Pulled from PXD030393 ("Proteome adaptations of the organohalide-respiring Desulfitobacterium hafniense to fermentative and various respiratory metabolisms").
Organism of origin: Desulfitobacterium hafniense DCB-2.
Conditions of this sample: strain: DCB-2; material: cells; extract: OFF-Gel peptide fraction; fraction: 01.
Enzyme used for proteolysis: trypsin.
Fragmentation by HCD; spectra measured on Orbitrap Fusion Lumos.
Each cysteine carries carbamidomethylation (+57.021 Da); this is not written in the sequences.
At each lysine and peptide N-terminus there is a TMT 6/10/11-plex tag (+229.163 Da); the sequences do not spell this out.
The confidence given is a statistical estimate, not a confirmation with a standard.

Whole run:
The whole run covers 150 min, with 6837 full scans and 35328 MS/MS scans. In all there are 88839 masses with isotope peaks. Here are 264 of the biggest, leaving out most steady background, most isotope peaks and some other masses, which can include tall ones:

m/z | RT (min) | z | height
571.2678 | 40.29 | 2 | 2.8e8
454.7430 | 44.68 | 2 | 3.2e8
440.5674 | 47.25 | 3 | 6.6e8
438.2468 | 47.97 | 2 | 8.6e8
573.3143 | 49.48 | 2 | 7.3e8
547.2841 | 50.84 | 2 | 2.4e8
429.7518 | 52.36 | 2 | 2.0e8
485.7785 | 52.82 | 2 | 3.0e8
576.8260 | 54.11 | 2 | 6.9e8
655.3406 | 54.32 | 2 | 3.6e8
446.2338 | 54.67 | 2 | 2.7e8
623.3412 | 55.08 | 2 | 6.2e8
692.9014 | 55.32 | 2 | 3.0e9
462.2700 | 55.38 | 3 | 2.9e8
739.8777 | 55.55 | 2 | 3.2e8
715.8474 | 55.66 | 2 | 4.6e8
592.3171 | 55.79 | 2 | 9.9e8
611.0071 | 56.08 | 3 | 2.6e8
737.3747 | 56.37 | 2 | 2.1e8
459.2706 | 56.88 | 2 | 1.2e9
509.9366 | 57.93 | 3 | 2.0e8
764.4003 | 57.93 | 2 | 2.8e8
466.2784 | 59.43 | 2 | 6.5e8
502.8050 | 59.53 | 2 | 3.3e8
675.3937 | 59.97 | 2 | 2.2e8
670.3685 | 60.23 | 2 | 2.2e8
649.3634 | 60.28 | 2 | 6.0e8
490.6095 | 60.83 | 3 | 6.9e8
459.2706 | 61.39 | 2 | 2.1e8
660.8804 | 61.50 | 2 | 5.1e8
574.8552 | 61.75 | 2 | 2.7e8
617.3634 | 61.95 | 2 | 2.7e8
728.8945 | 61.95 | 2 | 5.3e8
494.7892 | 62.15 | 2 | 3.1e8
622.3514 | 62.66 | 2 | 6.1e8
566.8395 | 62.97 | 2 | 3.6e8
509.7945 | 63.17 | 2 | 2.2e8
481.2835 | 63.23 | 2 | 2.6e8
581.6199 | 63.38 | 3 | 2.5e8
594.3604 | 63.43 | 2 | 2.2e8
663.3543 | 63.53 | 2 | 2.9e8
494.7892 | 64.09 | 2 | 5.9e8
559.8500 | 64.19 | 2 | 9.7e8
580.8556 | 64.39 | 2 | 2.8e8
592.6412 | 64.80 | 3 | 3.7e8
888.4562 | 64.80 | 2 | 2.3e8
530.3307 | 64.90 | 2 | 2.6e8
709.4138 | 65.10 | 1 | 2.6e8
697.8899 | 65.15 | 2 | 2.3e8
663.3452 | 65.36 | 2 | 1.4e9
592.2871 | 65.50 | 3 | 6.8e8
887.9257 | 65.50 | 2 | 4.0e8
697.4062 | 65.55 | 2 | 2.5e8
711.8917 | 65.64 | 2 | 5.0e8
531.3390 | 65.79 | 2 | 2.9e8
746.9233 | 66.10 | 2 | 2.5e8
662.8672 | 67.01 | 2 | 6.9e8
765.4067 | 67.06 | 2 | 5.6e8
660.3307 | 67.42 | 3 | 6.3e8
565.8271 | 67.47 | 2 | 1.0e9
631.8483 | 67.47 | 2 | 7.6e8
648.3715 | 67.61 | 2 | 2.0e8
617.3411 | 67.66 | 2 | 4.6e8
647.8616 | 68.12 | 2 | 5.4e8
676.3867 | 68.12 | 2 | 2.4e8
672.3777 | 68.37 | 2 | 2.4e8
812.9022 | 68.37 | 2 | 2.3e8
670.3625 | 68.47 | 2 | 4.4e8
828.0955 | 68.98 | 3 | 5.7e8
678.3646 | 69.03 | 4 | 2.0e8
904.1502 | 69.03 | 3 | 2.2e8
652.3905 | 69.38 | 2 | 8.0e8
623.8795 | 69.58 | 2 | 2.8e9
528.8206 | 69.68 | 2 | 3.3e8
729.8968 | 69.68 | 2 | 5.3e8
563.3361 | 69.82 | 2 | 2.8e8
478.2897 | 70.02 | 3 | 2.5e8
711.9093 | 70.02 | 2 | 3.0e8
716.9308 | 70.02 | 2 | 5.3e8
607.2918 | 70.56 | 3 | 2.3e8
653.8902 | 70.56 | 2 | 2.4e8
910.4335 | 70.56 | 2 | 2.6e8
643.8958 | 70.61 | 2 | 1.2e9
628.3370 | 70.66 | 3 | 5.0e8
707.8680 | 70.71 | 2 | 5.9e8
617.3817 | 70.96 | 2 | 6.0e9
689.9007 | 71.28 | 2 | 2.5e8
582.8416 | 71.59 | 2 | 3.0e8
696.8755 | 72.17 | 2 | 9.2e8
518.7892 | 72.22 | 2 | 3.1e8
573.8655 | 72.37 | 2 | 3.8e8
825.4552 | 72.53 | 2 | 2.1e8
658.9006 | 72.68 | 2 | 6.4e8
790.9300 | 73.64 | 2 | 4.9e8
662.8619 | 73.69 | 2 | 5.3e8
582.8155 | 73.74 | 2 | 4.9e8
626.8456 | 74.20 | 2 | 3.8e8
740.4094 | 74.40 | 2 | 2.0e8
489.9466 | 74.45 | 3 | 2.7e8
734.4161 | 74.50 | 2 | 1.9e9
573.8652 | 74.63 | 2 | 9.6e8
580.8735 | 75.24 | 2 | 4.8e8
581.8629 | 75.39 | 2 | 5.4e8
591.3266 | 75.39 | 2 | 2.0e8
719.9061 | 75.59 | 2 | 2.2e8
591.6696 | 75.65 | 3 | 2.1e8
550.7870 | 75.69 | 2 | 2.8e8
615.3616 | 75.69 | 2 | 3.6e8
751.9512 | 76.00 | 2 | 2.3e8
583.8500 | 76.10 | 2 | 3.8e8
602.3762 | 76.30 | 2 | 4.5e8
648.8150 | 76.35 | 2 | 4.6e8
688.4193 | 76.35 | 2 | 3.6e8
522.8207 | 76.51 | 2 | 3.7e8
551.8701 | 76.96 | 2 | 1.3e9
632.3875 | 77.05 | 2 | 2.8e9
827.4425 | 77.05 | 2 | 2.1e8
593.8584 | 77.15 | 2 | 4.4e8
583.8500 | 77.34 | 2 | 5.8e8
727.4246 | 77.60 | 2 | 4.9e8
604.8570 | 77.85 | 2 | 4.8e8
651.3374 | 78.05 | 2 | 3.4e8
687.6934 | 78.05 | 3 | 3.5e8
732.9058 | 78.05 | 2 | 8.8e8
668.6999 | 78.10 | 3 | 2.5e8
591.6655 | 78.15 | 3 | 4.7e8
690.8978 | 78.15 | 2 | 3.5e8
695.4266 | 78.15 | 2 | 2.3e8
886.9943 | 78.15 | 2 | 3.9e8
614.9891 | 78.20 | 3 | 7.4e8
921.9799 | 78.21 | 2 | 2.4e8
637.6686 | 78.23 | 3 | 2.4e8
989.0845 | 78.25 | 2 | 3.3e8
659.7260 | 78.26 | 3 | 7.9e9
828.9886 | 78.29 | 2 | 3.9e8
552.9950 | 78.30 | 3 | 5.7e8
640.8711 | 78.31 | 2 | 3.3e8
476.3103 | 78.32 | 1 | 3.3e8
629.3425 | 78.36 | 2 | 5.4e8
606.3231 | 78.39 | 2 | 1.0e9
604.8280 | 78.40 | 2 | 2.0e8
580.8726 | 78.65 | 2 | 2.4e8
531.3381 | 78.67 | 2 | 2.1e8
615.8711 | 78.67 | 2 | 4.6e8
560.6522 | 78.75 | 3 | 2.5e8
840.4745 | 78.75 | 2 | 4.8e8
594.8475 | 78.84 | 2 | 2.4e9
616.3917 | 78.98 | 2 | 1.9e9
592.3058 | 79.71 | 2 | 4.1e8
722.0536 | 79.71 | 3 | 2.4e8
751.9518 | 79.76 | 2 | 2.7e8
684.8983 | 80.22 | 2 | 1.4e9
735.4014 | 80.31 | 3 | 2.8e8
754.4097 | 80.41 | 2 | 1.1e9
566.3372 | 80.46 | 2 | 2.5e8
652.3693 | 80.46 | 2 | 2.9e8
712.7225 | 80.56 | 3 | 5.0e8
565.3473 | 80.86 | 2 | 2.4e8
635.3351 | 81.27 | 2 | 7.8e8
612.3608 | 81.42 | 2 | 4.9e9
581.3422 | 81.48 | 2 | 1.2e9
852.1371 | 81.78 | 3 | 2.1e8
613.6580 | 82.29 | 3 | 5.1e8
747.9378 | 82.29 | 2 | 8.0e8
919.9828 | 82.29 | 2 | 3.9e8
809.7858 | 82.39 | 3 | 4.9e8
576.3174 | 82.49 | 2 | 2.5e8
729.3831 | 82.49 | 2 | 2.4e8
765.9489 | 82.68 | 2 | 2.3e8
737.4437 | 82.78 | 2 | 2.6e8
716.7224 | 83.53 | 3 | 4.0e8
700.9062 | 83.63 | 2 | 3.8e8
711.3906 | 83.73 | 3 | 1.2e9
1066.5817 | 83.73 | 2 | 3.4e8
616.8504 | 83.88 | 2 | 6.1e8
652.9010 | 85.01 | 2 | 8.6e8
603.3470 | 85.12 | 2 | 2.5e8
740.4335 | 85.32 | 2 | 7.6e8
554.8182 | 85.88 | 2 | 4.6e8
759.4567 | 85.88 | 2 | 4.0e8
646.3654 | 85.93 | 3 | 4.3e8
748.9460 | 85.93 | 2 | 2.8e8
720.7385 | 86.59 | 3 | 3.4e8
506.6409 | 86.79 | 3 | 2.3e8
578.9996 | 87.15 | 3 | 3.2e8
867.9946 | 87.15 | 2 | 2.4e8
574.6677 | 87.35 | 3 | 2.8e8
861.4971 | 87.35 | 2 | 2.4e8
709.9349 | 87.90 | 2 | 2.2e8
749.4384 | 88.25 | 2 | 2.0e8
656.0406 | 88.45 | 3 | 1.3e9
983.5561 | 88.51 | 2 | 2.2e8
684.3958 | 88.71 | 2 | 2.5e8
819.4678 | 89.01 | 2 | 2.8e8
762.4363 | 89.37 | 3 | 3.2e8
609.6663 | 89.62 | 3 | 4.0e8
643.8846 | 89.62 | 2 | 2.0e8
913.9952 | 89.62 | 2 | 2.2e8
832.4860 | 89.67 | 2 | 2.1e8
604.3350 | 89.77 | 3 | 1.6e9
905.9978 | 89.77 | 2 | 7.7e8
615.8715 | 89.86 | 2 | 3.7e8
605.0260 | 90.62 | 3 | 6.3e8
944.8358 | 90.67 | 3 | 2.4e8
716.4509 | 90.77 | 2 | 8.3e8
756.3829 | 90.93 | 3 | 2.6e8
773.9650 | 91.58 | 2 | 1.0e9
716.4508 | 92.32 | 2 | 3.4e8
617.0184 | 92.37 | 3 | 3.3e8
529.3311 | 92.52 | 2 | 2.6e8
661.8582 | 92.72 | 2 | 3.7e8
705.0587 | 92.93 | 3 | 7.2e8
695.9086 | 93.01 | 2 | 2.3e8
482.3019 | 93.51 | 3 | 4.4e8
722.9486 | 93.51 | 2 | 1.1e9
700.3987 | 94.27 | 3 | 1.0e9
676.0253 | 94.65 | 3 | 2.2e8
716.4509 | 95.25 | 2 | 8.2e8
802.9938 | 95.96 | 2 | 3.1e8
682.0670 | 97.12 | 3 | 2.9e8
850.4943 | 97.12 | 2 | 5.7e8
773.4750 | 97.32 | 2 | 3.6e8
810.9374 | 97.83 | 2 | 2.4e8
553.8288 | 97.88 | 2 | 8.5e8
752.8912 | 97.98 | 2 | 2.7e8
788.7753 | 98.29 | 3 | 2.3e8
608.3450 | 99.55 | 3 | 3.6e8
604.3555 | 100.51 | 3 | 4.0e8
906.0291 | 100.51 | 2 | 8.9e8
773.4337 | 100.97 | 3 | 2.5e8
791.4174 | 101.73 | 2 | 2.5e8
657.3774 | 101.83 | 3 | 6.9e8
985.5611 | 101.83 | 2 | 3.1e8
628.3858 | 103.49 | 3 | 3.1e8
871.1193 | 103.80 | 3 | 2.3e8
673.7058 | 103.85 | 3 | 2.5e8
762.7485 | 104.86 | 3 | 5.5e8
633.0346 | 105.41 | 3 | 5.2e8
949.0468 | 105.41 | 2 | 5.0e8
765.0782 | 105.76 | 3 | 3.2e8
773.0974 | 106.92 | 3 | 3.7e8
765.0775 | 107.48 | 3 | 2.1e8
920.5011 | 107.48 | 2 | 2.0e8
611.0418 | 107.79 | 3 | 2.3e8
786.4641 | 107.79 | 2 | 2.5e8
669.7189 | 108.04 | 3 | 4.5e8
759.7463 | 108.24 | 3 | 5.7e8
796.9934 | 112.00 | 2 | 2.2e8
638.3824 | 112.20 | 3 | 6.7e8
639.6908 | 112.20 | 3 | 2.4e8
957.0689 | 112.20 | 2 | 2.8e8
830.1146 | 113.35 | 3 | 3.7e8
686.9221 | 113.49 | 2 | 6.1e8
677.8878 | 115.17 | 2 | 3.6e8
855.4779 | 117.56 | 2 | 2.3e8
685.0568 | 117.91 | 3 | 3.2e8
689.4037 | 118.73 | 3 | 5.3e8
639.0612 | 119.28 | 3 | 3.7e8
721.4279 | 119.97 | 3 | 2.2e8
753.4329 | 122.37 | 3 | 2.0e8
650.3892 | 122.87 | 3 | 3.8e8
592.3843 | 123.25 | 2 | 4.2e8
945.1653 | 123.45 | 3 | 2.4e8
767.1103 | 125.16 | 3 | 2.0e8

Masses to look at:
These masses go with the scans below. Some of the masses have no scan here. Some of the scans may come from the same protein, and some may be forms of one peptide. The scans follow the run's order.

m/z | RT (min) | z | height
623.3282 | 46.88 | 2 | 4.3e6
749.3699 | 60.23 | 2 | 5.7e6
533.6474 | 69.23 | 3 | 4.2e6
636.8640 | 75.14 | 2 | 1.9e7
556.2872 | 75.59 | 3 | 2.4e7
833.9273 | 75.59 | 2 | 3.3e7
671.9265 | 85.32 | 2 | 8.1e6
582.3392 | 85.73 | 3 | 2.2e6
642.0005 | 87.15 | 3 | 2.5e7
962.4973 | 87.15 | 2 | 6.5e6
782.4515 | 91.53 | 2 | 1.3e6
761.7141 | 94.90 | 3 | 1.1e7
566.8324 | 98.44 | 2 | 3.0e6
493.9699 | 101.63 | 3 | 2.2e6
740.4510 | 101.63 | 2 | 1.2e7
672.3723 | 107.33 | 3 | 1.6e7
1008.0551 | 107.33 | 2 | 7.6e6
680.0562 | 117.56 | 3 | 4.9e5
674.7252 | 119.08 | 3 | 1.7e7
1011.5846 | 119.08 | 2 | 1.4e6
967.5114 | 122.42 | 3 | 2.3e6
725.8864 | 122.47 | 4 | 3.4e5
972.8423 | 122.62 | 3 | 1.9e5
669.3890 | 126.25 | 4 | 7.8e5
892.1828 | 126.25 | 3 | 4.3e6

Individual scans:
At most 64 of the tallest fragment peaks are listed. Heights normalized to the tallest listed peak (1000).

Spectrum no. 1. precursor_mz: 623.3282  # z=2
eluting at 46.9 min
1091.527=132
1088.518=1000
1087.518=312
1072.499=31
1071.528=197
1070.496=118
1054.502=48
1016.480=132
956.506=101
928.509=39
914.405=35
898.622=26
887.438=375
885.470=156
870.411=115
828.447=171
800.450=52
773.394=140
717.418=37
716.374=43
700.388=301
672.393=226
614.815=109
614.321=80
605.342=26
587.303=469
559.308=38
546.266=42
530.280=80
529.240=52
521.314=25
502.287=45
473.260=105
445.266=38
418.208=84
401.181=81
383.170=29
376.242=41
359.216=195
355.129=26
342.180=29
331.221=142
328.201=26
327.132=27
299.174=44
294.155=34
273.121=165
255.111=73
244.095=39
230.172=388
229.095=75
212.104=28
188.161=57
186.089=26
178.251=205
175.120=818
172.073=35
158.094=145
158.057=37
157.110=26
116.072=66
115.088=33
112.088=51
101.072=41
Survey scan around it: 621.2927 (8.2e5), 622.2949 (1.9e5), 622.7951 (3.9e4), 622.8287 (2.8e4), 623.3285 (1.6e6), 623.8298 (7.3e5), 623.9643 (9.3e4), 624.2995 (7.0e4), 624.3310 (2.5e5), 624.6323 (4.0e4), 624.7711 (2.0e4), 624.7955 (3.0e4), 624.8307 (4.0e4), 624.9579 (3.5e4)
Peak labels:
y1	175.120
y4	418.208
y5	546.266
y7	716.374
y8	773.394
y9	887.438
b1	359.216
b2	473.260
b3	530.280
b4	587.303
b5	700.388
b6	828.447
b7	885.470
b8	956.506
b9	1071.528
y1-H2O	157.110
y1-NH3	158.094
y2-NH3	273.121
y4-NH3	401.181
y5-NH3	529.240
y9-NH3	870.411
b9-NH3	1054.502
a1	331.221
a2	445.266
a3	502.287
a4	559.308
a5	672.393
a6	800.450
a8	928.509
precursor-H2O²⁺	614.321
precursor-NH3²⁺	614.815
internal NG	172.073
internal QG	186.089
internal NGG	229.095
internal GAD	244.095
internal GLQ	299.174
internal NGGL	342.180
imm Q	101.072
imm R-NH3	112.088
cleaved tag	230.172
Proposed peptide: ENGGLQGADR
P(correct): 99%
Source protein: Anaerobic dimethyl sulfoxide reductase, A subunit, DmsA/YnfE family (Dhaf_2563, B8FV81)

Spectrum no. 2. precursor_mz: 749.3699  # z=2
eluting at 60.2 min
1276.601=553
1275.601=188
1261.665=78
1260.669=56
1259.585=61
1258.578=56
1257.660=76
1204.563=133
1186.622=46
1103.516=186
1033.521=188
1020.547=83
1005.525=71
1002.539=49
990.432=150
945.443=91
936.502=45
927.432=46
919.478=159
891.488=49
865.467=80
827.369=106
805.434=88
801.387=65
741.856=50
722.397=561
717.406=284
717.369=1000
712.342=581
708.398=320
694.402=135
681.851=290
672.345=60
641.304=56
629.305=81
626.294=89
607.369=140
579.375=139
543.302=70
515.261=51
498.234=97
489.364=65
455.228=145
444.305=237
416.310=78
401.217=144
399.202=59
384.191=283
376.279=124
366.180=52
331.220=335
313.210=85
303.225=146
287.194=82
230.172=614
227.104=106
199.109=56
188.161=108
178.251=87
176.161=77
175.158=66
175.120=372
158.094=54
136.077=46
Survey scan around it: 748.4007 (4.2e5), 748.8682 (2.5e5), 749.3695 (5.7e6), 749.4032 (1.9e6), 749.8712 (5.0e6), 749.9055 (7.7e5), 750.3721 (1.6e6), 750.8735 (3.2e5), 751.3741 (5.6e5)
Peak labels:
y1	175.120
y3	401.217
y4	515.261
y5	629.305
b1	331.220
b2	444.305
b3	607.369
b4	722.397
y1-NH3	158.094
y3-NH3	384.191
y4-NH3	498.234
y6-CH4SO	712.342
y7-CH4SO	827.369
y8-CH4SO	990.432
y9-CH4SO	1103.516
b5-CH4SO	805.434
b6-CH4SO	919.478
b7-CH4SO	1033.521
a1	303.225
a2	416.310
a3	579.375
a4	694.402
precursor-CH4SO²⁺	717.369
imm Y	136.077
cleaved tag	230.172
Proposed peptide: TLYDM[Oxidation]NNPER
P(correct): 99%
Source protein: Anaerobic dimethyl sulfoxide reductase, A subunit, DmsA/YnfE family (Dhaf_2563, B8FV81)

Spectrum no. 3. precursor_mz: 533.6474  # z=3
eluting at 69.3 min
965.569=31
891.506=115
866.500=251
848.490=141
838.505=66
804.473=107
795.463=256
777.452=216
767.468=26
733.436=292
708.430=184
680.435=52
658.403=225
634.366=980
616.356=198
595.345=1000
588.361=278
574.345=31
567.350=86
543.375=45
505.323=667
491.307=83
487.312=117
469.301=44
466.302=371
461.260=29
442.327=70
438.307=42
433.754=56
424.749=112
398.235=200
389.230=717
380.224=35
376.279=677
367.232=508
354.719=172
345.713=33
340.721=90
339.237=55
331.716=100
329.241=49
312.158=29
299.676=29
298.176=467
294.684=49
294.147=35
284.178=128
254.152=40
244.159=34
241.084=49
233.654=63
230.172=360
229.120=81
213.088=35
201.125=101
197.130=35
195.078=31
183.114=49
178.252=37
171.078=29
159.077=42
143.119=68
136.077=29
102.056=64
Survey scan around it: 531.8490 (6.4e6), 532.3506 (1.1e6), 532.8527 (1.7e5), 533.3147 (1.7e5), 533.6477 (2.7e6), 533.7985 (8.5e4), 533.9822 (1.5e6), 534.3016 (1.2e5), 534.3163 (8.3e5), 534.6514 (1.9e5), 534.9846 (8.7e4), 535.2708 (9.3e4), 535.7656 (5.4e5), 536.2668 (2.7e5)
Peak labels:
y1	376.279
y2	505.323
y3	634.366
y4	733.436
y5	804.473
y6	891.506
b1	367.232
b2	466.302
b2²⁺	233.654
b3	595.345
b3²⁺	298.176
b4	708.430
b4²⁺	354.719
b5	795.463
b5²⁺	398.235
b6	866.500
b6²⁺	433.754
b7	965.569
y2-H2O	487.312
y2-H2O²⁺	244.159
y3-H2O	616.356
b4-H2O²⁺	345.713
b5-H2O	777.452
b5-H2O²⁺	389.230
b6-H2O	848.490
b6-H2O²⁺	424.749
a1	339.237
a2	438.307
a3	567.350
a4	680.435
a5	767.468
a6	838.505
internal SA	159.077
internal IS-H2O	183.114
internal IS	201.125
internal VE	229.120
imm E	102.056
cleaved tag	230.172
Proposed peptide: HVEISAVEEK
P(correct): 99%
Source protein: Alanine--glyoxylate transaminase (Dhaf_4850, B8G0A9)

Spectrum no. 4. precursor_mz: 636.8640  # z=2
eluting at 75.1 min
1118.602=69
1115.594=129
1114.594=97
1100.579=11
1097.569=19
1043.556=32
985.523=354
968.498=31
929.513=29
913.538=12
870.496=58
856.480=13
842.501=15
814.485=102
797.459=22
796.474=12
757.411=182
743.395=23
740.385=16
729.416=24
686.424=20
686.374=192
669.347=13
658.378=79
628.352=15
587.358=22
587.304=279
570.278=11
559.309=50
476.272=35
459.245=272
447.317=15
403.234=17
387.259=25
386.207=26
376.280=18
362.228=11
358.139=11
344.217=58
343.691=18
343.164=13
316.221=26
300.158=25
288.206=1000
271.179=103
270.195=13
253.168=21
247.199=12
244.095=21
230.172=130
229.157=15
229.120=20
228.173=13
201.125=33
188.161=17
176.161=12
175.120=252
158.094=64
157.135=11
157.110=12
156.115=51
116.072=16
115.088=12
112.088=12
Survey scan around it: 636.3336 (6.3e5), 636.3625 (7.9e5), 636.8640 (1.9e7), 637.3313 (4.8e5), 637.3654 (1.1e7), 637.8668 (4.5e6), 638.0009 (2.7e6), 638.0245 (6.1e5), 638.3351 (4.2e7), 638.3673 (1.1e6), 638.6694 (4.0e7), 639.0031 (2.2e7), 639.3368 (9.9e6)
Peak labels:
y1	175.120
y2	288.206
y3	403.234
y5	587.358
y6	686.424
y7	814.485
y8	929.513
b1	344.217
b2	459.245
b3	587.304
b4	686.374
b5	757.411
b6	870.496
b7	985.523
y1-H2O	157.110
y1-NH3	158.094
y2-H2O	270.195
y2-NH3	271.179
y3-NH3	386.207
y7-H2O	796.474
y7-NH3	797.459
b3-NH3	570.278
b4-NH3	669.347
b5-NH3	740.385
b7-NH3	968.498
a1	316.221
a3	559.309
a4	658.378
a5	729.416
a6	842.501
precursor-NH3²⁺	628.352
internal LD-CO	201.125
internal LD	229.120
internal DQ	244.095
internal ALD	300.158
internal DQV	343.164
imm R-NH3	112.088
cleaved tag	230.172
Proposed peptide: NDQVALDLR
P(correct): 99%
Source protein: Argininosuccinate lyase (argH, B8FWX3)

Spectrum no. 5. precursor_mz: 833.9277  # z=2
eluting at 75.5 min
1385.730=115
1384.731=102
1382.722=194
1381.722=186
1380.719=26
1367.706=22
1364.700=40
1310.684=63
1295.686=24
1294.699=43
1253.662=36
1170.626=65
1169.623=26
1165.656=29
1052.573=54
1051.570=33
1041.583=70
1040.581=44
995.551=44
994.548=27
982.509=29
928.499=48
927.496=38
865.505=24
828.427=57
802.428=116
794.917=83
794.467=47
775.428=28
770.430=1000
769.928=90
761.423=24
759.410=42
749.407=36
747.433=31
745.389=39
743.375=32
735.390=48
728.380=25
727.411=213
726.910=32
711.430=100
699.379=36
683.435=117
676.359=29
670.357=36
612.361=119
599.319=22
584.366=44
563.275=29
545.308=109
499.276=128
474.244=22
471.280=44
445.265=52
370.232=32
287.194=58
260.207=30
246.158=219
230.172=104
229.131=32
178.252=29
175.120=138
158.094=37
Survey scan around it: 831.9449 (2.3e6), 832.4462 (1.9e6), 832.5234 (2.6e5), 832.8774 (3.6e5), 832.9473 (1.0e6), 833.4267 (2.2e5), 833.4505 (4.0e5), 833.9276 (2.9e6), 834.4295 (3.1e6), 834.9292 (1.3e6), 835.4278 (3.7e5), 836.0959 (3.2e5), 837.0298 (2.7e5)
Peak labels:
y1	175.120
y2	246.158
y5	545.308
y7	745.389
b1	287.194
b3	563.275
b4	676.359
b5	775.428
y1-NH3	158.094
y2-NH3	229.131
y8-CH4SO	828.427
y9-CH4SO	927.496
y10-CH4SO	1040.581
y11-CH4SO	1169.623
b2-CH4SO	370.232
b3-CH4SO	499.276
b4-CH4SO	612.361
b5-CH4SO	711.430
a5	747.433
cleaved tag	230.172
Proposed peptide: GM[Oxidation]ELVM[Oxidation]AEGLEAR
P(correct): 90%
Source protein: Alanine--glyoxylate transaminase (Dhaf_4850, B8G0A9)

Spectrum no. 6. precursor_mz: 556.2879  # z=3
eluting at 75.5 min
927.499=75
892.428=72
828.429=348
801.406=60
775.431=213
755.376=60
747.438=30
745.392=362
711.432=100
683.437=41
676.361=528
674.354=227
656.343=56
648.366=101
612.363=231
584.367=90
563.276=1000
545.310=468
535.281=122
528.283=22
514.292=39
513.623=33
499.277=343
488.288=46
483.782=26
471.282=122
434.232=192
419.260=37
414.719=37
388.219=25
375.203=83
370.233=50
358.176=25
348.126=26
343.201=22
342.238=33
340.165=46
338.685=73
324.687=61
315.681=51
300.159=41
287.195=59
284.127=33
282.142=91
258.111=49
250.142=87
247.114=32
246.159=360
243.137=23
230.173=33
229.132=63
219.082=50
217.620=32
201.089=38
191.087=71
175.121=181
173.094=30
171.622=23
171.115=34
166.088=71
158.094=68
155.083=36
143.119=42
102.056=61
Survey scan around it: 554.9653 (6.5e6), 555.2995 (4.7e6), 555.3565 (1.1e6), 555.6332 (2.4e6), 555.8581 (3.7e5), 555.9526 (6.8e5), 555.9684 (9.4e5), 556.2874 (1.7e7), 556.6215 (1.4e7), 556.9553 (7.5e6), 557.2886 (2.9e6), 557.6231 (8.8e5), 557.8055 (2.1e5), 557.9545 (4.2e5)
The same neutral mass as scan 5, in a different charge state and at about the same time. Recurring here: that scan's b1, b3, b4, b5, y1, y2, y5 and y7.
Peak labels:
y1	175.121
y2	246.159
y3	375.203
y4	488.288
y5	545.310
y6	674.354
y7	745.392
y8	892.428
b1	287.195
b2	434.232
b3	563.276
b4	676.361
b5	775.431
y1-NH3	158.094
y2-NH3	229.132
y3-NH3	358.176
y5-NH3	528.283
y6-H2O	656.343
y8-CH4SO	828.429
y9-CH4SO	927.499
b2-CH4SO	370.233
b3-CH4SO	499.277
b4-CH4SO	612.363
b5-CH4SO	711.432
a3	535.281
a4	648.366
a5	747.438
internal GL-CO	143.119
internal GL	171.115
internal AE-CO	173.094
internal M[Oxidation]A-CO	191.087
internal AE	201.089
internal M[Oxidation]A	219.082
internal EL	243.137
internal VM[Oxidation]	247.114
internal AEG	258.111
internal EGL	300.159
internal M[Oxidation]AE	348.126
imm E	102.056
cleaved tag	230.173
Proposed peptide: GM[Oxidation]ELVM[Oxidation]AEGLEAR
P(correct): 99%
Source protein: Alanine--glyoxylate transaminase (Dhaf_4850, B8G0A9)

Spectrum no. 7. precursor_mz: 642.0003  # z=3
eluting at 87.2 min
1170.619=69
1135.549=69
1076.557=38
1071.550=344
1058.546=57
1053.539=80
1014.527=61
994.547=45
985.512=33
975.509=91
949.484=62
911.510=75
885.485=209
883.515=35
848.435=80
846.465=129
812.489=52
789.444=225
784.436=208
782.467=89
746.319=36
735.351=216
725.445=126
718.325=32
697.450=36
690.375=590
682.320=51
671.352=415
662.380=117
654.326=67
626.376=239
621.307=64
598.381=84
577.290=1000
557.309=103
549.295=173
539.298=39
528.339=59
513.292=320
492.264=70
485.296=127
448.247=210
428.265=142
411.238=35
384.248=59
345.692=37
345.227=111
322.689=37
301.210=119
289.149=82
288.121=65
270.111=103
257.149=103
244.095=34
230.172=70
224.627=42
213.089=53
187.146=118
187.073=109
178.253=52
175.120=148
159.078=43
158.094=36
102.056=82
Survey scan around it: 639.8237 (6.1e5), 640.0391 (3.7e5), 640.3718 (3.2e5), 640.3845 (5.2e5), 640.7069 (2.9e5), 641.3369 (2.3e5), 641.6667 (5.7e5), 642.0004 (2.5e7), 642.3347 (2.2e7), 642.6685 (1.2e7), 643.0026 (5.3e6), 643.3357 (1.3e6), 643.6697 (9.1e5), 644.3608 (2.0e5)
Peak labels:
y1	175.120
y3	345.227
y4	492.264
y5	621.307
y6	735.351
y7	848.435
y8	949.484
y10	1135.549
b1	301.210
b2	448.247
b3	577.290
b4	690.375
b5	789.444
b6	846.465
b7	975.509
b8	1076.557
y1-NH3	158.094
y4-CH4SO	428.265
y5-CH4SO	557.309
y6-CH4SO	671.352
y6-NH3	718.325
y7-CH4SO	784.436
y8-CH4SO	885.485
y9-CH4SO	1014.527
y10-CH4SO	1071.550
y11-CH4SO	1170.619
b2-CH4SO	384.248
b3-CH4SO	513.292
b4-CH4SO	626.376
b5-CH4SO	725.445
b6-CH4SO	782.467
b7-CH4SO	911.510
b8-H2O	1058.546
a3	549.295
a4	662.380
internal GE-CO	159.078
internal GE	187.073
internal NE	244.095
internal GET-H2O	270.111
internal GET	288.121
imm E	102.056
cleaved tag	230.172
Proposed peptide: AM[Oxidation]ELVGETLNEM[Oxidation]GLR
P(correct): 99%
Source protein: Alanine--glyoxylate transaminase (Dhaf_4850, B8G0A9)

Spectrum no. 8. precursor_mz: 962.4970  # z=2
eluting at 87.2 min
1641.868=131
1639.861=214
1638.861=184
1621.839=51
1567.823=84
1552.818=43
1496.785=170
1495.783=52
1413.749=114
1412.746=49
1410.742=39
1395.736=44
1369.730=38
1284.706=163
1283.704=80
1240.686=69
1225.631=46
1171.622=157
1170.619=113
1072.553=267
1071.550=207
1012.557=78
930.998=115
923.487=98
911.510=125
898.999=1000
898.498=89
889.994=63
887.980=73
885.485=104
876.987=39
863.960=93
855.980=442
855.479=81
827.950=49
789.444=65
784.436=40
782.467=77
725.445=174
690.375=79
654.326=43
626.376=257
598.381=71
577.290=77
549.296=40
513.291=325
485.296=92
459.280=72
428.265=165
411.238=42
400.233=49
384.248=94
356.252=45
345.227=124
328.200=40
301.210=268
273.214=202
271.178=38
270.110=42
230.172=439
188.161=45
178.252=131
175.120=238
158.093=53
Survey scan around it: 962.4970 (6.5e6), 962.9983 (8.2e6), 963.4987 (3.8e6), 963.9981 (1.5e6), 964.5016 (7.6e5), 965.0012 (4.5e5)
Same neutral mass as scan 7, in a different charge state and at about the same time. Recurring here: that scan's b1, b3, b4, b5, y1 and y3.
Peak labels:
y1	175.120
y3	345.227
b1	301.210
b3	577.290
b4	690.375
b5	789.444
y1-NH3	158.093
y2-NH3	271.178
y3-NH3	328.200
y4-CH4SO	428.265
y7-CH4SO	784.436
y8-CH4SO	885.485
y10-CH4SO	1071.550
y11-CH4SO	1170.619
y12-CH4SO	1283.704
y13-CH4SO	1412.746
b2-CH4SO	384.248
b3-CH4SO	513.291
b4-CH4SO	626.376
b5-CH4SO	725.445
b6-CH4SO	782.467
b7-CH4SO	911.510
b8-CH4SO	1012.557
b9-H2O	1171.622
a1	273.214
a3	549.296
cleaved tag	230.172
y10-CH4SO isotope	1072.553
Proposed peptide: AM[Oxidation]ELVGETLNEM[Oxidation]GLR
P(correct): 90%
Source protein: Alanine--glyoxylate transaminase (Dhaf_4850, B8G0A9)

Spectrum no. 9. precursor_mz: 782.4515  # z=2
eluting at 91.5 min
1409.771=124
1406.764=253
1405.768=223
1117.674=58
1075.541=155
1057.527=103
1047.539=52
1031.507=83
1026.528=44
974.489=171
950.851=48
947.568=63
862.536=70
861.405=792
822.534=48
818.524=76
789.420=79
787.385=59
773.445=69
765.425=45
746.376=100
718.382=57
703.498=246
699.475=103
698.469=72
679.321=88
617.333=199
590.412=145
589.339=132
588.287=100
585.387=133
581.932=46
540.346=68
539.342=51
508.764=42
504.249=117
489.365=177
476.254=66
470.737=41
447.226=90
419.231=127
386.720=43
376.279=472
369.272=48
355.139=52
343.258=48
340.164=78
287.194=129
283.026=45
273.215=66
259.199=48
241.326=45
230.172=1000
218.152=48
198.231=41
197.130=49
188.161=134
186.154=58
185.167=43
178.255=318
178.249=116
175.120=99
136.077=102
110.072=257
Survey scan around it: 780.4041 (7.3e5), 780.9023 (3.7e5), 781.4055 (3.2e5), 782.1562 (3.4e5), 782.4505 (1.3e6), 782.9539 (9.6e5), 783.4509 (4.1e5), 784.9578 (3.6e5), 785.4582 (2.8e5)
Peak labels:
y1	376.279
y2	489.365
y3	590.412
y4	703.498
y5	818.524
y6	947.568
y8	1117.674
b1	287.194
b2	447.226
b3	504.249
b4	617.333
b5	746.376
b6	861.405
b7	974.489
b8	1075.541
b8-H2O	1057.527
a1	259.199
a2	419.231
a3	476.254
a4	589.339
a5	718.382
a8	1047.539
precursor-H2O²⁺	773.445
cleaved tag	230.172
Proposed peptide: GCGLEDLTLK
P(correct): 99%
Source protein: Argininosuccinate lyase (argH, B8FWX3)

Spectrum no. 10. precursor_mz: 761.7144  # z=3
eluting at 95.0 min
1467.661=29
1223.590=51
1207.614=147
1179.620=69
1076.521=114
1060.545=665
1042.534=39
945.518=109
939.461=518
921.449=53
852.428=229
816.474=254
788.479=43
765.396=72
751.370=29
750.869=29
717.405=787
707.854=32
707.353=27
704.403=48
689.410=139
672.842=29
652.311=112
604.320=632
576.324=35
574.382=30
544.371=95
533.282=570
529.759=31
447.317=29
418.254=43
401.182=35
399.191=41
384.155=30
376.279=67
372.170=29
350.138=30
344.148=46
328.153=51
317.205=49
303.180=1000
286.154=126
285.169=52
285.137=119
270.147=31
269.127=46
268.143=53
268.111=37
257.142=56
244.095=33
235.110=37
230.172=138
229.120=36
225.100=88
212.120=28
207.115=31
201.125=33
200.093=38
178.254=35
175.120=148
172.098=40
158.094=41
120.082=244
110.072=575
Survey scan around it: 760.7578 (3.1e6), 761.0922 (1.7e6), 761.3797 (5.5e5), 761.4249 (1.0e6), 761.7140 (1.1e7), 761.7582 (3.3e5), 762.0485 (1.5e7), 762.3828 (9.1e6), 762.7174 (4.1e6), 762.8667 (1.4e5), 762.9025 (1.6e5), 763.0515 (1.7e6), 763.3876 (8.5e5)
Peak labels:
y1	175.120
y2	303.180
y5	652.311
y6	765.396
y7	852.428
y8	939.461
y9	1076.521
y10	1223.590
y12	1467.661
b1	317.205
b2	418.254
b3	533.282
b4	604.320
b5	717.405
b6	816.474
b7	945.518
b8	1060.545
b9	1207.614
b10²⁺	672.842
y1-NH3	158.094
y2-H2O	285.169
y2-NH3	286.154
y3-NH3	401.182
y8-H2O	921.449
y9-H2O²⁺	529.759
b8-H2O	1042.534
b11-H2O²⁺	707.353
b12-H2O²⁺	750.869
a4	576.324
a5	689.410
a6	788.479
a9	1179.620
internal SI	201.125
internal SF-CO	207.115
internal HS	225.100
internal VE	229.120
internal SF	235.110
internal DQ	244.095
internal FH-CO	257.142
internal FH	285.137
internal VED	344.148
internal SFD	350.138
internal FHS	372.170
imm H	110.072
imm F	120.082
cleaved tag	230.172
b11-H2O²⁺ isotope	707.854
b12-H2O²⁺ isotope	751.370
Proposed peptide: STDALVEDFHSSISFDQR
P(correct): 99%
Source protein: Argininosuccinate lyase (argH, B8FWX3)

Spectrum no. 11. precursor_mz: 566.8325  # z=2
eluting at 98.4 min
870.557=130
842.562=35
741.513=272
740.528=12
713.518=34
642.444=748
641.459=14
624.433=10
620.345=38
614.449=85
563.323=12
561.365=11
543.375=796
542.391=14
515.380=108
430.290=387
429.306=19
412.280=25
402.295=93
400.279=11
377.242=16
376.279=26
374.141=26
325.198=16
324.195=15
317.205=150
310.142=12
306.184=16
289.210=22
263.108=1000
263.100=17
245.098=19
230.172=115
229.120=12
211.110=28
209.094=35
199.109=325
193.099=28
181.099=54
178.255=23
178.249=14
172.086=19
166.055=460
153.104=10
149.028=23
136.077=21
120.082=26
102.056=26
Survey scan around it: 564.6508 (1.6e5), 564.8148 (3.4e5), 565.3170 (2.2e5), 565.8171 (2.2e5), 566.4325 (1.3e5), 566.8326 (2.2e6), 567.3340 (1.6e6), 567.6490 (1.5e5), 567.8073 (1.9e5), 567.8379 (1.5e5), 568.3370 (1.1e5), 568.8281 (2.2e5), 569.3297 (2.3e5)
Peak labels:
y1	166.055
y2	263.108
b1	317.205
b2	430.290
b3	543.375
b4	642.444
b5	741.513
b6	870.557
y2-CH4SO	199.109
y2-H2O	245.098
y3-H2O	374.141
b2-H2O	412.280
b4-H2O	624.433
a1	289.210
a2	402.295
a3	515.380
a4	614.449
a5	713.518
a6	842.562
internal VE-H2O	211.110
internal VE	229.120
imm E	102.056
cleaved tag	230.172
Proposed peptide: SLLVVEPM[Oxidation]
P(correct): 98%
Source protein: Argininosuccinate lyase (argH, B8FWX3)

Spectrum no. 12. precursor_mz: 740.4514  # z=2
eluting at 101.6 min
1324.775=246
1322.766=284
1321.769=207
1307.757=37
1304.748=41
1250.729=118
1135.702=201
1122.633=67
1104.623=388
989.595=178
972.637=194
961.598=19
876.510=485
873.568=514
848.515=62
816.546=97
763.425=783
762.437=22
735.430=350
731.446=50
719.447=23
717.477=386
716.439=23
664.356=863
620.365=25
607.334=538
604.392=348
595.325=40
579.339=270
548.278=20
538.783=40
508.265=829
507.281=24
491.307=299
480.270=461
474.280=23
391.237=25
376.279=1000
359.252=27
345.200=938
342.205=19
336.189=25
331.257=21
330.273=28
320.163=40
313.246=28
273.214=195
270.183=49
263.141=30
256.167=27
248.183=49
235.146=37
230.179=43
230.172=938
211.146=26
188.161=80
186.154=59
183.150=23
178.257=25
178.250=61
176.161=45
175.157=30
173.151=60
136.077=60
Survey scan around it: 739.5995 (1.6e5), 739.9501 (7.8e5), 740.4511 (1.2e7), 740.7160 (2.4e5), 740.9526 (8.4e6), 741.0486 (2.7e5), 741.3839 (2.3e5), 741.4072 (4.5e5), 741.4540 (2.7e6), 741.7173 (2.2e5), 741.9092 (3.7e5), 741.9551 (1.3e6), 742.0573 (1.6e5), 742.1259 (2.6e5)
Peak labels:
y1	376.279
y2	491.307
y3	604.392
y4	717.477
y5	816.546
y6	873.568
y7	972.637
y8	1135.702
b1	345.200
b2	508.265
b3	607.334
b4	664.356
b5	763.425
b6	876.510
b7	989.595
b8	1104.623
y1-NH3	359.252
y2-NH3	474.280
a2	480.270
a3	579.339
a5	735.430
a6	848.515
a7	961.598
precursor-H2O²⁺	731.446
internal YV-CO	235.146
internal VGV	256.167
internal YV	263.141
internal GVL	270.183
internal YVG	320.163
internal LLD	342.205
imm Y	136.077
cleaved tag	230.172
Proposed peptide: DYVGVLLDK
P(correct): 99%
Source protein: Flagellar protein FlaG protein (Dhaf_4190, B8FTV5)

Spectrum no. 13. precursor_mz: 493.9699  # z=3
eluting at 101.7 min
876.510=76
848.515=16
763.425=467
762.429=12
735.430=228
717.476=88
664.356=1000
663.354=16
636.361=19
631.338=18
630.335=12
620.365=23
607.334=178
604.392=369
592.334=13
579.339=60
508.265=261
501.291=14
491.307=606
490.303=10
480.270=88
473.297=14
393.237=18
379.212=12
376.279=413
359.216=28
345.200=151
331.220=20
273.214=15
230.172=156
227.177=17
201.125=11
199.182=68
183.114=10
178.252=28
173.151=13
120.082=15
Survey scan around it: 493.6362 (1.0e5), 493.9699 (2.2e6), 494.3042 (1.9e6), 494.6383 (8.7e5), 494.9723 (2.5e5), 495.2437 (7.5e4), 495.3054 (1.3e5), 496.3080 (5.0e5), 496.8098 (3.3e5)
Same neutral mass as scan 12, at another charge and at about the same time. Shared peaks include that scan's b3, b4, b5, b6, y1, y2, y3 and y4.
Peak labels:
y1	376.279
y2	491.307
y3	604.392
y4	717.476
b1	345.200
b2	508.265
b3	607.334
b4	664.356
b5	763.425
b6	876.510
y2-H2O	473.297
a2	480.270
a3	579.339
a4	636.361
a5	735.430
a6	848.515
internal LL-CO	199.182
internal LL	227.177
cleaved tag	230.172
Proposed peptide: DYVGVLLDK
P(correct): 99%
Source protein: Flagellar protein FlaG protein (Dhaf_4190, B8FTV5)

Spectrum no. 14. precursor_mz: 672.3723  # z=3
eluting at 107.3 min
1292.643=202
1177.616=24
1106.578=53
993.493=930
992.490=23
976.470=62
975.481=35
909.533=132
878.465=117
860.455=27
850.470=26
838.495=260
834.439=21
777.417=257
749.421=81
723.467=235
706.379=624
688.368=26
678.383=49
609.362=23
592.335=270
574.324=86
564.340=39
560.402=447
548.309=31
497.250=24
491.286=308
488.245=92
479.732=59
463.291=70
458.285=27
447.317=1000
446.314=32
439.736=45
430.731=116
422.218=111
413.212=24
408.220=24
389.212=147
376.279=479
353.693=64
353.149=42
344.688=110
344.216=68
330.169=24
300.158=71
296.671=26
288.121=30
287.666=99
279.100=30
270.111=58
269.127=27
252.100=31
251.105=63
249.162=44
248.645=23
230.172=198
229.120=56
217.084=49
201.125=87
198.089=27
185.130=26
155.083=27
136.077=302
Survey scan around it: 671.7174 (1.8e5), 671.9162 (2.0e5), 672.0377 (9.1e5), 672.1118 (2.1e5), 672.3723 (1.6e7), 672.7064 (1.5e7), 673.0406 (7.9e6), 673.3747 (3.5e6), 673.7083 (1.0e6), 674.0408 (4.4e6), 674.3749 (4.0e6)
Peak labels:
y1	376.279
y2	447.317
y3	560.402
y4	723.467
y5	838.495
y6	909.533
b2	344.216
b3	491.286
b4	592.335
b5	706.379
b6	777.417
b7	878.465
b8	993.493
b9	1106.578
b10	1177.616
b11	1292.643
b4-H2O	574.324
b5-H2O	688.368
b7-H2O	860.455
b8-H2O	975.481
b8-NH3	976.470
a3	463.291
a4	564.340
a5	678.383
a6	749.421
a7	850.470
internal LA	185.130
internal DL-CO	201.125
internal TD	217.084
internal DL	229.120
internal DY-CO	251.105
internal ATD-H2O	270.111
internal DY	279.100
internal ATD	288.121
internal DLA	300.158
internal TDL	330.169
imm Y	136.077
cleaved tag	230.172
Proposed peptide: GGFTNATDLADYLAK
P(correct): 99%
Source protein: Argininosuccinate lyase (argH, B8FWX3)

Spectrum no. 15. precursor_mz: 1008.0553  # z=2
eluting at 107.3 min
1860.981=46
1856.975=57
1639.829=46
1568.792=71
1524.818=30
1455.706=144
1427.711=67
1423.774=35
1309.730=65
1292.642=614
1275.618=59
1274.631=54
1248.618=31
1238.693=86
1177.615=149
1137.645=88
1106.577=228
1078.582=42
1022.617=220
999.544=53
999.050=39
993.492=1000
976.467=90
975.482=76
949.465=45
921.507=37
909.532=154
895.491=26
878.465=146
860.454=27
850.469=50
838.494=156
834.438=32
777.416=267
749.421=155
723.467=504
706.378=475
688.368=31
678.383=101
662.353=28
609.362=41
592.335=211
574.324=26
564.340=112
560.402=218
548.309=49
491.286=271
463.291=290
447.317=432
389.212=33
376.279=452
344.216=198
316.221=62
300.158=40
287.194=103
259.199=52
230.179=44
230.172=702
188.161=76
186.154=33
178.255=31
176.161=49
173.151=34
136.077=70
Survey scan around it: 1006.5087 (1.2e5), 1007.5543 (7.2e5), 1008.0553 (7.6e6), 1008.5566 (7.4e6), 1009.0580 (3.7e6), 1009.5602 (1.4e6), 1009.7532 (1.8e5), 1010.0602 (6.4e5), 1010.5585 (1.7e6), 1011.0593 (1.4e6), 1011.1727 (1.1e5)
Same neutral mass as scan 14, at another charge and at about the same time. Recurring here: scan 14's b10, b11, y1, y2, y3, y4, y5 and y6.
Peak labels:
y1	376.279
y2	447.317
y3	560.402
y4	723.467
y5	838.494
y6	909.532
y7	1022.617
y8	1137.645
y9	1238.693
y10	1309.730
y11	1423.774
y12	1524.818
b1	287.194
b2	344.216
b3	491.286
b4	592.335
b5	706.378
b6	777.416
b7	878.465
b8	993.492
b9	1106.577
b10	1177.615
b11	1292.642
b12	1455.706
b13	1568.792
b14	1639.829
b4-H2O	574.324
b5-H2O	688.368
b7-H2O	860.454
b8-H2O	975.482
b8-NH3	976.467
b11-H2O	1274.631
b11-NH3	1275.618
a1	259.199
a2	316.221
a3	463.291
a4	564.340
a5	678.383
a6	749.421
a7	850.469
a9	1078.582
a12	1427.711
precursor-H2O²⁺	999.050
precursor-NH3²⁺	999.544
internal DLA	300.158
imm Y	136.077
cleaved tag	230.172
Proposed peptide: GGFTNATDLADYLAK
P(correct): 99%
Source protein: Argininosuccinate lyase (argH, B8FWX3)

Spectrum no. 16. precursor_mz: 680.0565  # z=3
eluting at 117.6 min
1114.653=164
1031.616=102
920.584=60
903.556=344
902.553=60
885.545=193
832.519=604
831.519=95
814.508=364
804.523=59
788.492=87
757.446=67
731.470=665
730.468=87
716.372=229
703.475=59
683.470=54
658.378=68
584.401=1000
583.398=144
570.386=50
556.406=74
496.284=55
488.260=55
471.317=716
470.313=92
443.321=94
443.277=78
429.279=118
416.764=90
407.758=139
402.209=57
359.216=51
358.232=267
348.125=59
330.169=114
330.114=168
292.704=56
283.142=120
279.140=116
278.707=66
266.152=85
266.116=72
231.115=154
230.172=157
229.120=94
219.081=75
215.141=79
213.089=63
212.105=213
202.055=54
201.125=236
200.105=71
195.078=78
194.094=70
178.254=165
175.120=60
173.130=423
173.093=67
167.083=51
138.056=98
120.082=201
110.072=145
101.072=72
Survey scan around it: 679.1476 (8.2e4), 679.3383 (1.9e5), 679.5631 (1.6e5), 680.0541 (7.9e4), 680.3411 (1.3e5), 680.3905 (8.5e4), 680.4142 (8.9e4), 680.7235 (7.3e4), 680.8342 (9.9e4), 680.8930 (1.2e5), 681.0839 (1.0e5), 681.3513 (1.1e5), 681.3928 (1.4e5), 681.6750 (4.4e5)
Peak labels: none
Proposed peptide: unidentified

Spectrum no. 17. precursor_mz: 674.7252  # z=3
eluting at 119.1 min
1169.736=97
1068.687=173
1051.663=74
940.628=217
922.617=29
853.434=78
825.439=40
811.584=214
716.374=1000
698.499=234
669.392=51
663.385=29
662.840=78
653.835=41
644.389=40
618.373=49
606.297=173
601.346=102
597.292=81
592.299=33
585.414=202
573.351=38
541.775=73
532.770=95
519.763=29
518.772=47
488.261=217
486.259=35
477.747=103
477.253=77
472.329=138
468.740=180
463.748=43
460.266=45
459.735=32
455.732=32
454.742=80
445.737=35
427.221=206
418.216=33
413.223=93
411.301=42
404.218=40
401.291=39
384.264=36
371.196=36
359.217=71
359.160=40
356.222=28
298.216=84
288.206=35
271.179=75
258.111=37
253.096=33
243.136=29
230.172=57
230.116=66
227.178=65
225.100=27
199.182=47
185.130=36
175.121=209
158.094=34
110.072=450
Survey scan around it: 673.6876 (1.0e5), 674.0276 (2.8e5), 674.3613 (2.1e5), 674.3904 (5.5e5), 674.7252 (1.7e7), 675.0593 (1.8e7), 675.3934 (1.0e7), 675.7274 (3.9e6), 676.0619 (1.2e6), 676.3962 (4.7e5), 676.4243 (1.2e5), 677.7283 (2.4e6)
Peak labels:
y1	175.121
y2	288.206
y3	401.291
y4	472.329
y5	585.414
y6	698.499
y7	811.584
y8	940.628
y9	1068.687
y10	1169.736
b1	359.217
b2	488.261
b3	601.346
b4	716.374
b5	853.434
b5²⁺	427.221
b6²⁺	477.747
b7²⁺	541.775
b8²⁺	606.297
b9²⁺	662.840
y1-NH3	158.094
y2-NH3	271.179
y3-NH3	384.264
y8-H2O	922.617
y9-NH3	1051.663
b5-H2O²⁺	418.216
b6-H2O²⁺	468.740
b7-H2O²⁺	532.770
b8-H2O²⁺	597.292
b9-H2O²⁺	653.835
a2	460.266
a3	573.351
a5	825.439
internal IA	185.130
internal LL-CO	199.182
internal DH-CO	225.100
internal LL	227.178
internal TQ	230.116
internal EI	243.136
internal DH	253.096
internal QE	258.111
internal LIA	298.216
internal ELL	356.222
internal TQE	359.160
internal QEL	371.196
internal LLIA	411.301
imm H	110.072
cleaved tag	230.172
Proposed peptide: EEIDHTQELLIALLR
P(correct): 99%
Source protein: Argininosuccinate lyase (argH, B8FWX3)

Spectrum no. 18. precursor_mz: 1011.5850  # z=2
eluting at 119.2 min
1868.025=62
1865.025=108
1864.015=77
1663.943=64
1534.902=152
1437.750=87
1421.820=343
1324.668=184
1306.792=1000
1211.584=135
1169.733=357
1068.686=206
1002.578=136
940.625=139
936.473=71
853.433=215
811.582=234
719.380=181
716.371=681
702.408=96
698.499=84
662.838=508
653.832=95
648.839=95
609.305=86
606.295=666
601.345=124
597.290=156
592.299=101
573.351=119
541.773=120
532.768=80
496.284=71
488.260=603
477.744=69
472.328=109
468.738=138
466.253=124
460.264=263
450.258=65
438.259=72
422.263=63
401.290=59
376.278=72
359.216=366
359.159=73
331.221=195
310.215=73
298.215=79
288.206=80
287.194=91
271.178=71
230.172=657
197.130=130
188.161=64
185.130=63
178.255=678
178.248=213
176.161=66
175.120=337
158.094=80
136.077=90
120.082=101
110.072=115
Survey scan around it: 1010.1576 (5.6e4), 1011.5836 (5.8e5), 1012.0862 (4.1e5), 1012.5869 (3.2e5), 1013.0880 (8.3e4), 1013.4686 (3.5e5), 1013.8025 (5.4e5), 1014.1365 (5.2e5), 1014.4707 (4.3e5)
The same neutral mass as scan 17, at another charge and at about the same time. The peaks in common include that scan's y2, y3, y4, y6, y7, y8, y9 and y10.
Peak labels:
y1	175.120
y2	288.206
y3	401.290
y4	472.328
y6	698.499
y7	811.582
y8	940.625
y9	1068.686
y10	1169.733
y11	1306.792
y12	1421.820
y13	1534.902
y14	1663.943
b1	359.216
b2	488.260
b3	601.345
b4	716.371
b5	853.433
b7²⁺	541.773
b8	1211.584
b8²⁺	606.295
b9	1324.668
b9²⁺	662.838
b10	1437.750
b10²⁺	719.380
y1-NH3	158.094
y2-NH3	271.178
y12-H2O²⁺	702.408
b6-H2O	936.473
b7-H2O²⁺	532.768
b8-H2O²⁺	597.290
b9-H2O²⁺	653.832
a1	331.221
a2	460.264
a3	573.351
precursor-H2O²⁺	1002.578
internal IA	185.130
internal LIA	298.215
internal TQE	359.159
imm H	110.072
cleaved tag	230.172
Proposed peptide: EEIDHTQELLIALLR
P(correct): 99%
Source protein: Argininosuccinate lyase (argH, B8FWX3)

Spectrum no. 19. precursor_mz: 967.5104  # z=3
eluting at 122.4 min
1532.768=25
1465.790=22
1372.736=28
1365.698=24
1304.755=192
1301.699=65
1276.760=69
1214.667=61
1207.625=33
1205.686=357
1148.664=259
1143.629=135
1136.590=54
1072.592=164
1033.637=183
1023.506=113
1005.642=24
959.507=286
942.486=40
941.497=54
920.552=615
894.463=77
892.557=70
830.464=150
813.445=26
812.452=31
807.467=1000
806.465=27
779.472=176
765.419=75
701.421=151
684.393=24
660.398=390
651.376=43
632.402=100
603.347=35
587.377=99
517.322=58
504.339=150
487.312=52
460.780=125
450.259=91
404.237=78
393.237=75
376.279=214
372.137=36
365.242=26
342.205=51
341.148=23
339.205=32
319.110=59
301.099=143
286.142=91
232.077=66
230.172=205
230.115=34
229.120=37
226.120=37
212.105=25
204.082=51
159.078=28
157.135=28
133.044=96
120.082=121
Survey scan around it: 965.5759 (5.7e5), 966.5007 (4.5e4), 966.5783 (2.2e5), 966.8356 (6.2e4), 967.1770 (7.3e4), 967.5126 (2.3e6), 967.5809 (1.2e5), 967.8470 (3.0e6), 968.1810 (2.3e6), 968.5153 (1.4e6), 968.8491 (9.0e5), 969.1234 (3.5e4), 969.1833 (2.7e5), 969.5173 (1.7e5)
Peak labels:
y1	376.279
y2	504.339
y3	651.376
y4	765.419
y5	894.463
y6	1023.506
y7	1136.590
y8	1207.625
y10	1365.698
b1	393.237
b2	450.259
b4	660.398
b5	807.467
b6	920.552
b7	1033.637
b8	1148.664
b9	1205.686
b10	1304.755
y2-NH3	487.312
y3-CH4SO	587.377
y4-CH4SO	701.421
y5-CH4SO	830.464
y6-CH4SO	959.507
y7-CH4SO	1072.592
y8-CH4SO	1143.629
y9-CH4SO	1214.667
y10-CH4SO	1301.699
y11-CH4SO	1372.736
y12-CH4SO	1532.768
a1	365.242
a4	632.402
a5	779.472
a6	892.557
a7	1005.642
a10	1276.760
internal AS	159.078
internal CA-CO	204.082
internal ASA-H2O	212.105
internal LD	229.120
internal ASA	230.115
internal CA	232.077
internal LDG	286.142
internal CAS-H2O	301.099
internal CAS	319.110
internal ILD	342.205
imm F	120.082
imm C(cam)	133.044
cleaved tag	230.172
Proposed peptide: YGPLFILDGVCASAAIEENM[Oxidation]QK
P(correct): 99%
Source protein: Alanine--glyoxylate transaminase (Dhaf_4850, B8G0A9)

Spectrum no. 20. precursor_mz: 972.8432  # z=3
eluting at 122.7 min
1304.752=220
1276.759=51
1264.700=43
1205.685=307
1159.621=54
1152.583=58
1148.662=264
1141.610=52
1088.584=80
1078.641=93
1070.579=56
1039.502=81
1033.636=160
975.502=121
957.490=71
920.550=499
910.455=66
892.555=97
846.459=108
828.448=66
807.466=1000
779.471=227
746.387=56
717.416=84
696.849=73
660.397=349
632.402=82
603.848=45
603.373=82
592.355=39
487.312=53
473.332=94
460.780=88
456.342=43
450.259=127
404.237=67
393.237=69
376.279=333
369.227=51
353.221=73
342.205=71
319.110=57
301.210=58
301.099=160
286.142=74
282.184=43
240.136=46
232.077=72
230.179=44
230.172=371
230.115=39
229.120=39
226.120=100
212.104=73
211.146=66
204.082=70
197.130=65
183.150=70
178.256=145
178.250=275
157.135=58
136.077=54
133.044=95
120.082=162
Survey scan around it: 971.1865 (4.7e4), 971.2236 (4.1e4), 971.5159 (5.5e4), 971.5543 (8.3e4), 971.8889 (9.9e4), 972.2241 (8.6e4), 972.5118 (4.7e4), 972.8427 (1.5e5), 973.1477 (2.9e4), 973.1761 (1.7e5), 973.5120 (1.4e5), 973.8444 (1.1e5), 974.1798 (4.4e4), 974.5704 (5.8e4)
Compared with scan 19, the neutral mass is about 16.00 Da heavier. Shared peaks include that scan's b4, b5, b6, b7, b8, b9, b10 and y1. Moved by the same mass: scan 19's y5 to 910.455, y6 to 1039.502, y7 to 1152.583.
Peak labels:
y1	376.279
y5	910.455
y6	1039.502
y7	1152.583
b1	393.237
b2	450.259
b4	660.397
b5	807.466
b6	920.550
b7	1033.636
b8	1148.662
b9	1205.685
b10	1304.752
y2-NH3	487.312
a4	632.402
a5	779.471
a6	892.555
a10	1276.759
internal PL-CO	183.150
internal CA-CO	204.082
internal PL	211.146
internal ASA-H2O	212.104
internal LD	229.120
internal ASA	230.115
internal CA	232.077
internal LDG	286.142
internal CAS-H2O	301.099
internal CAS	319.110
internal ILD	342.205
imm F	120.082
imm C(cam)	133.044
imm Y	136.077
cleaved tag	230.172
Proposed peptide: YGPLFILDGVCASAAIEENM[Dioxidation]QK
P(correct): 90%
Source protein: Alanine--glyoxylate transaminase (Dhaf_4850, B8G0A9)

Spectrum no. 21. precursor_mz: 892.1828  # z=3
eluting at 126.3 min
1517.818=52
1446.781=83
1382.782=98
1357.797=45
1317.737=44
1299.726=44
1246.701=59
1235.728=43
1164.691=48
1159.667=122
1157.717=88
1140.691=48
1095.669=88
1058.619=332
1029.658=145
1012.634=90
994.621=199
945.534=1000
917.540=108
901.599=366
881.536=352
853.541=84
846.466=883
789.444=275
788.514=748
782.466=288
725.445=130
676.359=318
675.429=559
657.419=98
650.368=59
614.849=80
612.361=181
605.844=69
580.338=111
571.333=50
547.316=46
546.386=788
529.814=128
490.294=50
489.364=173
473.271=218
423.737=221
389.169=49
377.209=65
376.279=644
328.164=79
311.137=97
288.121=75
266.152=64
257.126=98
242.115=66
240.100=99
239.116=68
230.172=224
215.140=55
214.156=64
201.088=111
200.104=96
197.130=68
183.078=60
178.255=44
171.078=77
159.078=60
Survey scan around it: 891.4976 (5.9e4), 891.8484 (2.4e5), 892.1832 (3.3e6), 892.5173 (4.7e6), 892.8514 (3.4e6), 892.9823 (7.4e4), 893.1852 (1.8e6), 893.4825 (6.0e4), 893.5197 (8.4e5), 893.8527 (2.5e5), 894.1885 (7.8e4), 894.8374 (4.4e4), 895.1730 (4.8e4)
Peak labels:
y1	376.279
y2	489.364
y3	546.386
y4	675.429
y5	788.514
y6	901.599
y7	1029.658
y8	1157.717
y10	1357.797
b1	377.209
b2	490.294
b3	547.316
b4	676.359
b5	789.444
b6	846.466
b7	945.534
b8	1058.619
b9	1159.667
b10	1246.701
b11	1317.737
b12	1446.781
b13	1517.818
y4-H2O	657.419
y7-NH3	1012.634
y8-NH3	1140.691
b4-CH4SO	612.361
b5-CH4SO	725.445
b6-CH4SO	782.466
b7-CH4SO	881.536
b8-CH4SO	994.621
b9-CH4SO	1095.669
b11-H2O	1299.726
b12-CH4SO	1382.782
a7	917.540
internal SA	159.078
internal AE-H2O	183.078
internal LT-H2O	197.130
internal AQ	200.104
internal AE	201.088
internal LT	215.140
internal QQ	257.126
internal SAE	288.121
internal AQQ	328.164
internal TSAE	389.169
cleaved tag	230.172
Proposed peptide: M[Oxidation]LGEIGVLTSAEAQQIIEGLK
P(correct): 99%
Source protein: Argininosuccinate lyase (argH, B8FWX3)

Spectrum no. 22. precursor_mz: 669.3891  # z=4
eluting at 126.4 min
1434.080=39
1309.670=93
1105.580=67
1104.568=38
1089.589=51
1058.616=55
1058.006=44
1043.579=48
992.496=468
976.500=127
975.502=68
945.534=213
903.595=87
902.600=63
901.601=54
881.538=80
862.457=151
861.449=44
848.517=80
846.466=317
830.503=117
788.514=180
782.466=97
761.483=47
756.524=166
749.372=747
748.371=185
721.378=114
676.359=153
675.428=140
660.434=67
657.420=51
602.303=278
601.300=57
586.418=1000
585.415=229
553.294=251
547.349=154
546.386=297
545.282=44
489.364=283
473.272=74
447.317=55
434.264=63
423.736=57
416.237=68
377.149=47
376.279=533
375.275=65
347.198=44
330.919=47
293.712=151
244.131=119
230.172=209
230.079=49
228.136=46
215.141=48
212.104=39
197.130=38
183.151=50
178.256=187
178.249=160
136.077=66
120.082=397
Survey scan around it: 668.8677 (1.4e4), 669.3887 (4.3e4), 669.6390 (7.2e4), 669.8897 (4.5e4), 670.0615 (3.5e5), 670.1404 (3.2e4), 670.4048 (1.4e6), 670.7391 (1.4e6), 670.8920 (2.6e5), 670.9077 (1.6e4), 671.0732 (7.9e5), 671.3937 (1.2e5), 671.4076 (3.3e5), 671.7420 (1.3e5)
Same neutral mass as scan 21, in a different charge state and at about the same time. Shared peaks include that scan's b7, b8, y1, y2, y3, y4, y5 and y6.
Peak labels:
y1	376.279
y2	489.364
y3	546.386
y4	675.428
y5	788.514
y6	901.601
b4	676.359
b6	846.466
b7	945.534
b8	1058.616
y4-H2O	657.420
b6-CH4SO	782.466
b7-CH4SO	881.538
cleaved tag	230.172
Proposed peptide: M[Oxidation]LGEIGVLTSAEAQQIIEGLK
P(correct): 99%
Source protein: Argininosuccinate lyase (argH, B8FWX3)

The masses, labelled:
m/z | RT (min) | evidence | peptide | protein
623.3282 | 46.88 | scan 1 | ENGGLQGADR | Anaerobic dimethyl sulfoxide reductase, A subunit, DmsA/YnfE family (B8FV81)
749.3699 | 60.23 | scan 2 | TLYDM[Oxidation]NNPER | Anaerobic dimethyl sulfoxide reductase, A subunit, DmsA/YnfE family (B8FV81)
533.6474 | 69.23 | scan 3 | HVEISAVEEK | Alanine--glyoxylate transaminase (B8G0A9)
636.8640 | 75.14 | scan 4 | NDQVALDLR | argH
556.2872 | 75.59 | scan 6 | GM[Oxidation]ELVM[Oxidation]AEGLEAR | Alanine--glyoxylate transaminase (B8G0A9)
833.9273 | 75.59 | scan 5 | GM[Oxidation]ELVM[Oxidation]AEGLEAR | Alanine--glyoxylate transaminase (B8G0A9)
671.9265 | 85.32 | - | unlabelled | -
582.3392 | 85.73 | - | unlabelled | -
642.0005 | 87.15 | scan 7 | AM[Oxidation]ELVGETLNEM[Oxidation]GLR | Alanine--glyoxylate transaminase (B8G0A9)
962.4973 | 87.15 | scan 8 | AM[Oxidation]ELVGETLNEM[Oxidation]GLR | Alanine--glyoxylate transaminase (B8G0A9)
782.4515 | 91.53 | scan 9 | GCGLEDLTLK | argH
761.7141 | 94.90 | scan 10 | STDALVEDFHSSISFDQR | argH
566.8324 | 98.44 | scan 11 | SLLVVEPM[Oxidation] | argH
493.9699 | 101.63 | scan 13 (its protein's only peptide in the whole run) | DYVGVLLDK | Flagellar protein FlaG protein (B8FTV5) (rests on one peptide)
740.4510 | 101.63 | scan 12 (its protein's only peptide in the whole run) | DYVGVLLDK | Flagellar protein FlaG protein (B8FTV5) (rests on one peptide)
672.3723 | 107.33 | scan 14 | GGFTNATDLADYLAK | argH
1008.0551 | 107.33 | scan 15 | GGFTNATDLADYLAK | argH
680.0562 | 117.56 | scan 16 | unlabelled | -
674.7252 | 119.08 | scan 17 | EEIDHTQELLIALLR | argH
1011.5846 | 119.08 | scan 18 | EEIDHTQELLIALLR | argH
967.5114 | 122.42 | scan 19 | YGPLFILDGVCASAAIEENM[Oxidation]QK | Alanine--glyoxylate transaminase (B8G0A9)
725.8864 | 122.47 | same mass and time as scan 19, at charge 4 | YGPLFILDGVCASAAIEENM[Oxidation]QK | Alanine--glyoxylate transaminase (B8G0A9)
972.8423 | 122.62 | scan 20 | YGPLFILDGVCASAAIEENM[Dioxidation]QK | Alanine--glyoxylate transaminase (B8G0A9)
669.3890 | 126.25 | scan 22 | M[Oxidation]LGEIGVLTSAEAQQIIEGLK | argH
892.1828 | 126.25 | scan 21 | M[Oxidation]LGEIGVLTSAEAQQIIEGLK | argH

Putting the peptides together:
- Scans 1 and 2: 2 peptides of Anaerobic dimethyl sulfoxide reductase, A subunit, DmsA/YnfE family (Dhaf_2563, B8FV81). These scans cover residues 451-460 and 642-651 of its 794 residues.
- Scans 3, 5, 6, 7, 8, 19 and 20: 4 peptides of Alanine--glyoxylate transaminase (Dhaf_4850, B8G0A9). These scans cover residues 114-123, 157-178, 258-270 and 356-370 of its 390 residues.
- Scans 4, 9, 10, 11, 14, 15, 17, 18, 21 and 22: 7 peptides of Argininosuccinate lyase (argH, B8FWX3). These scans cover residues 11-28, 43-63, 109-117, 122-136, 337-344, 361-375 and 398-407 of its 461 residues.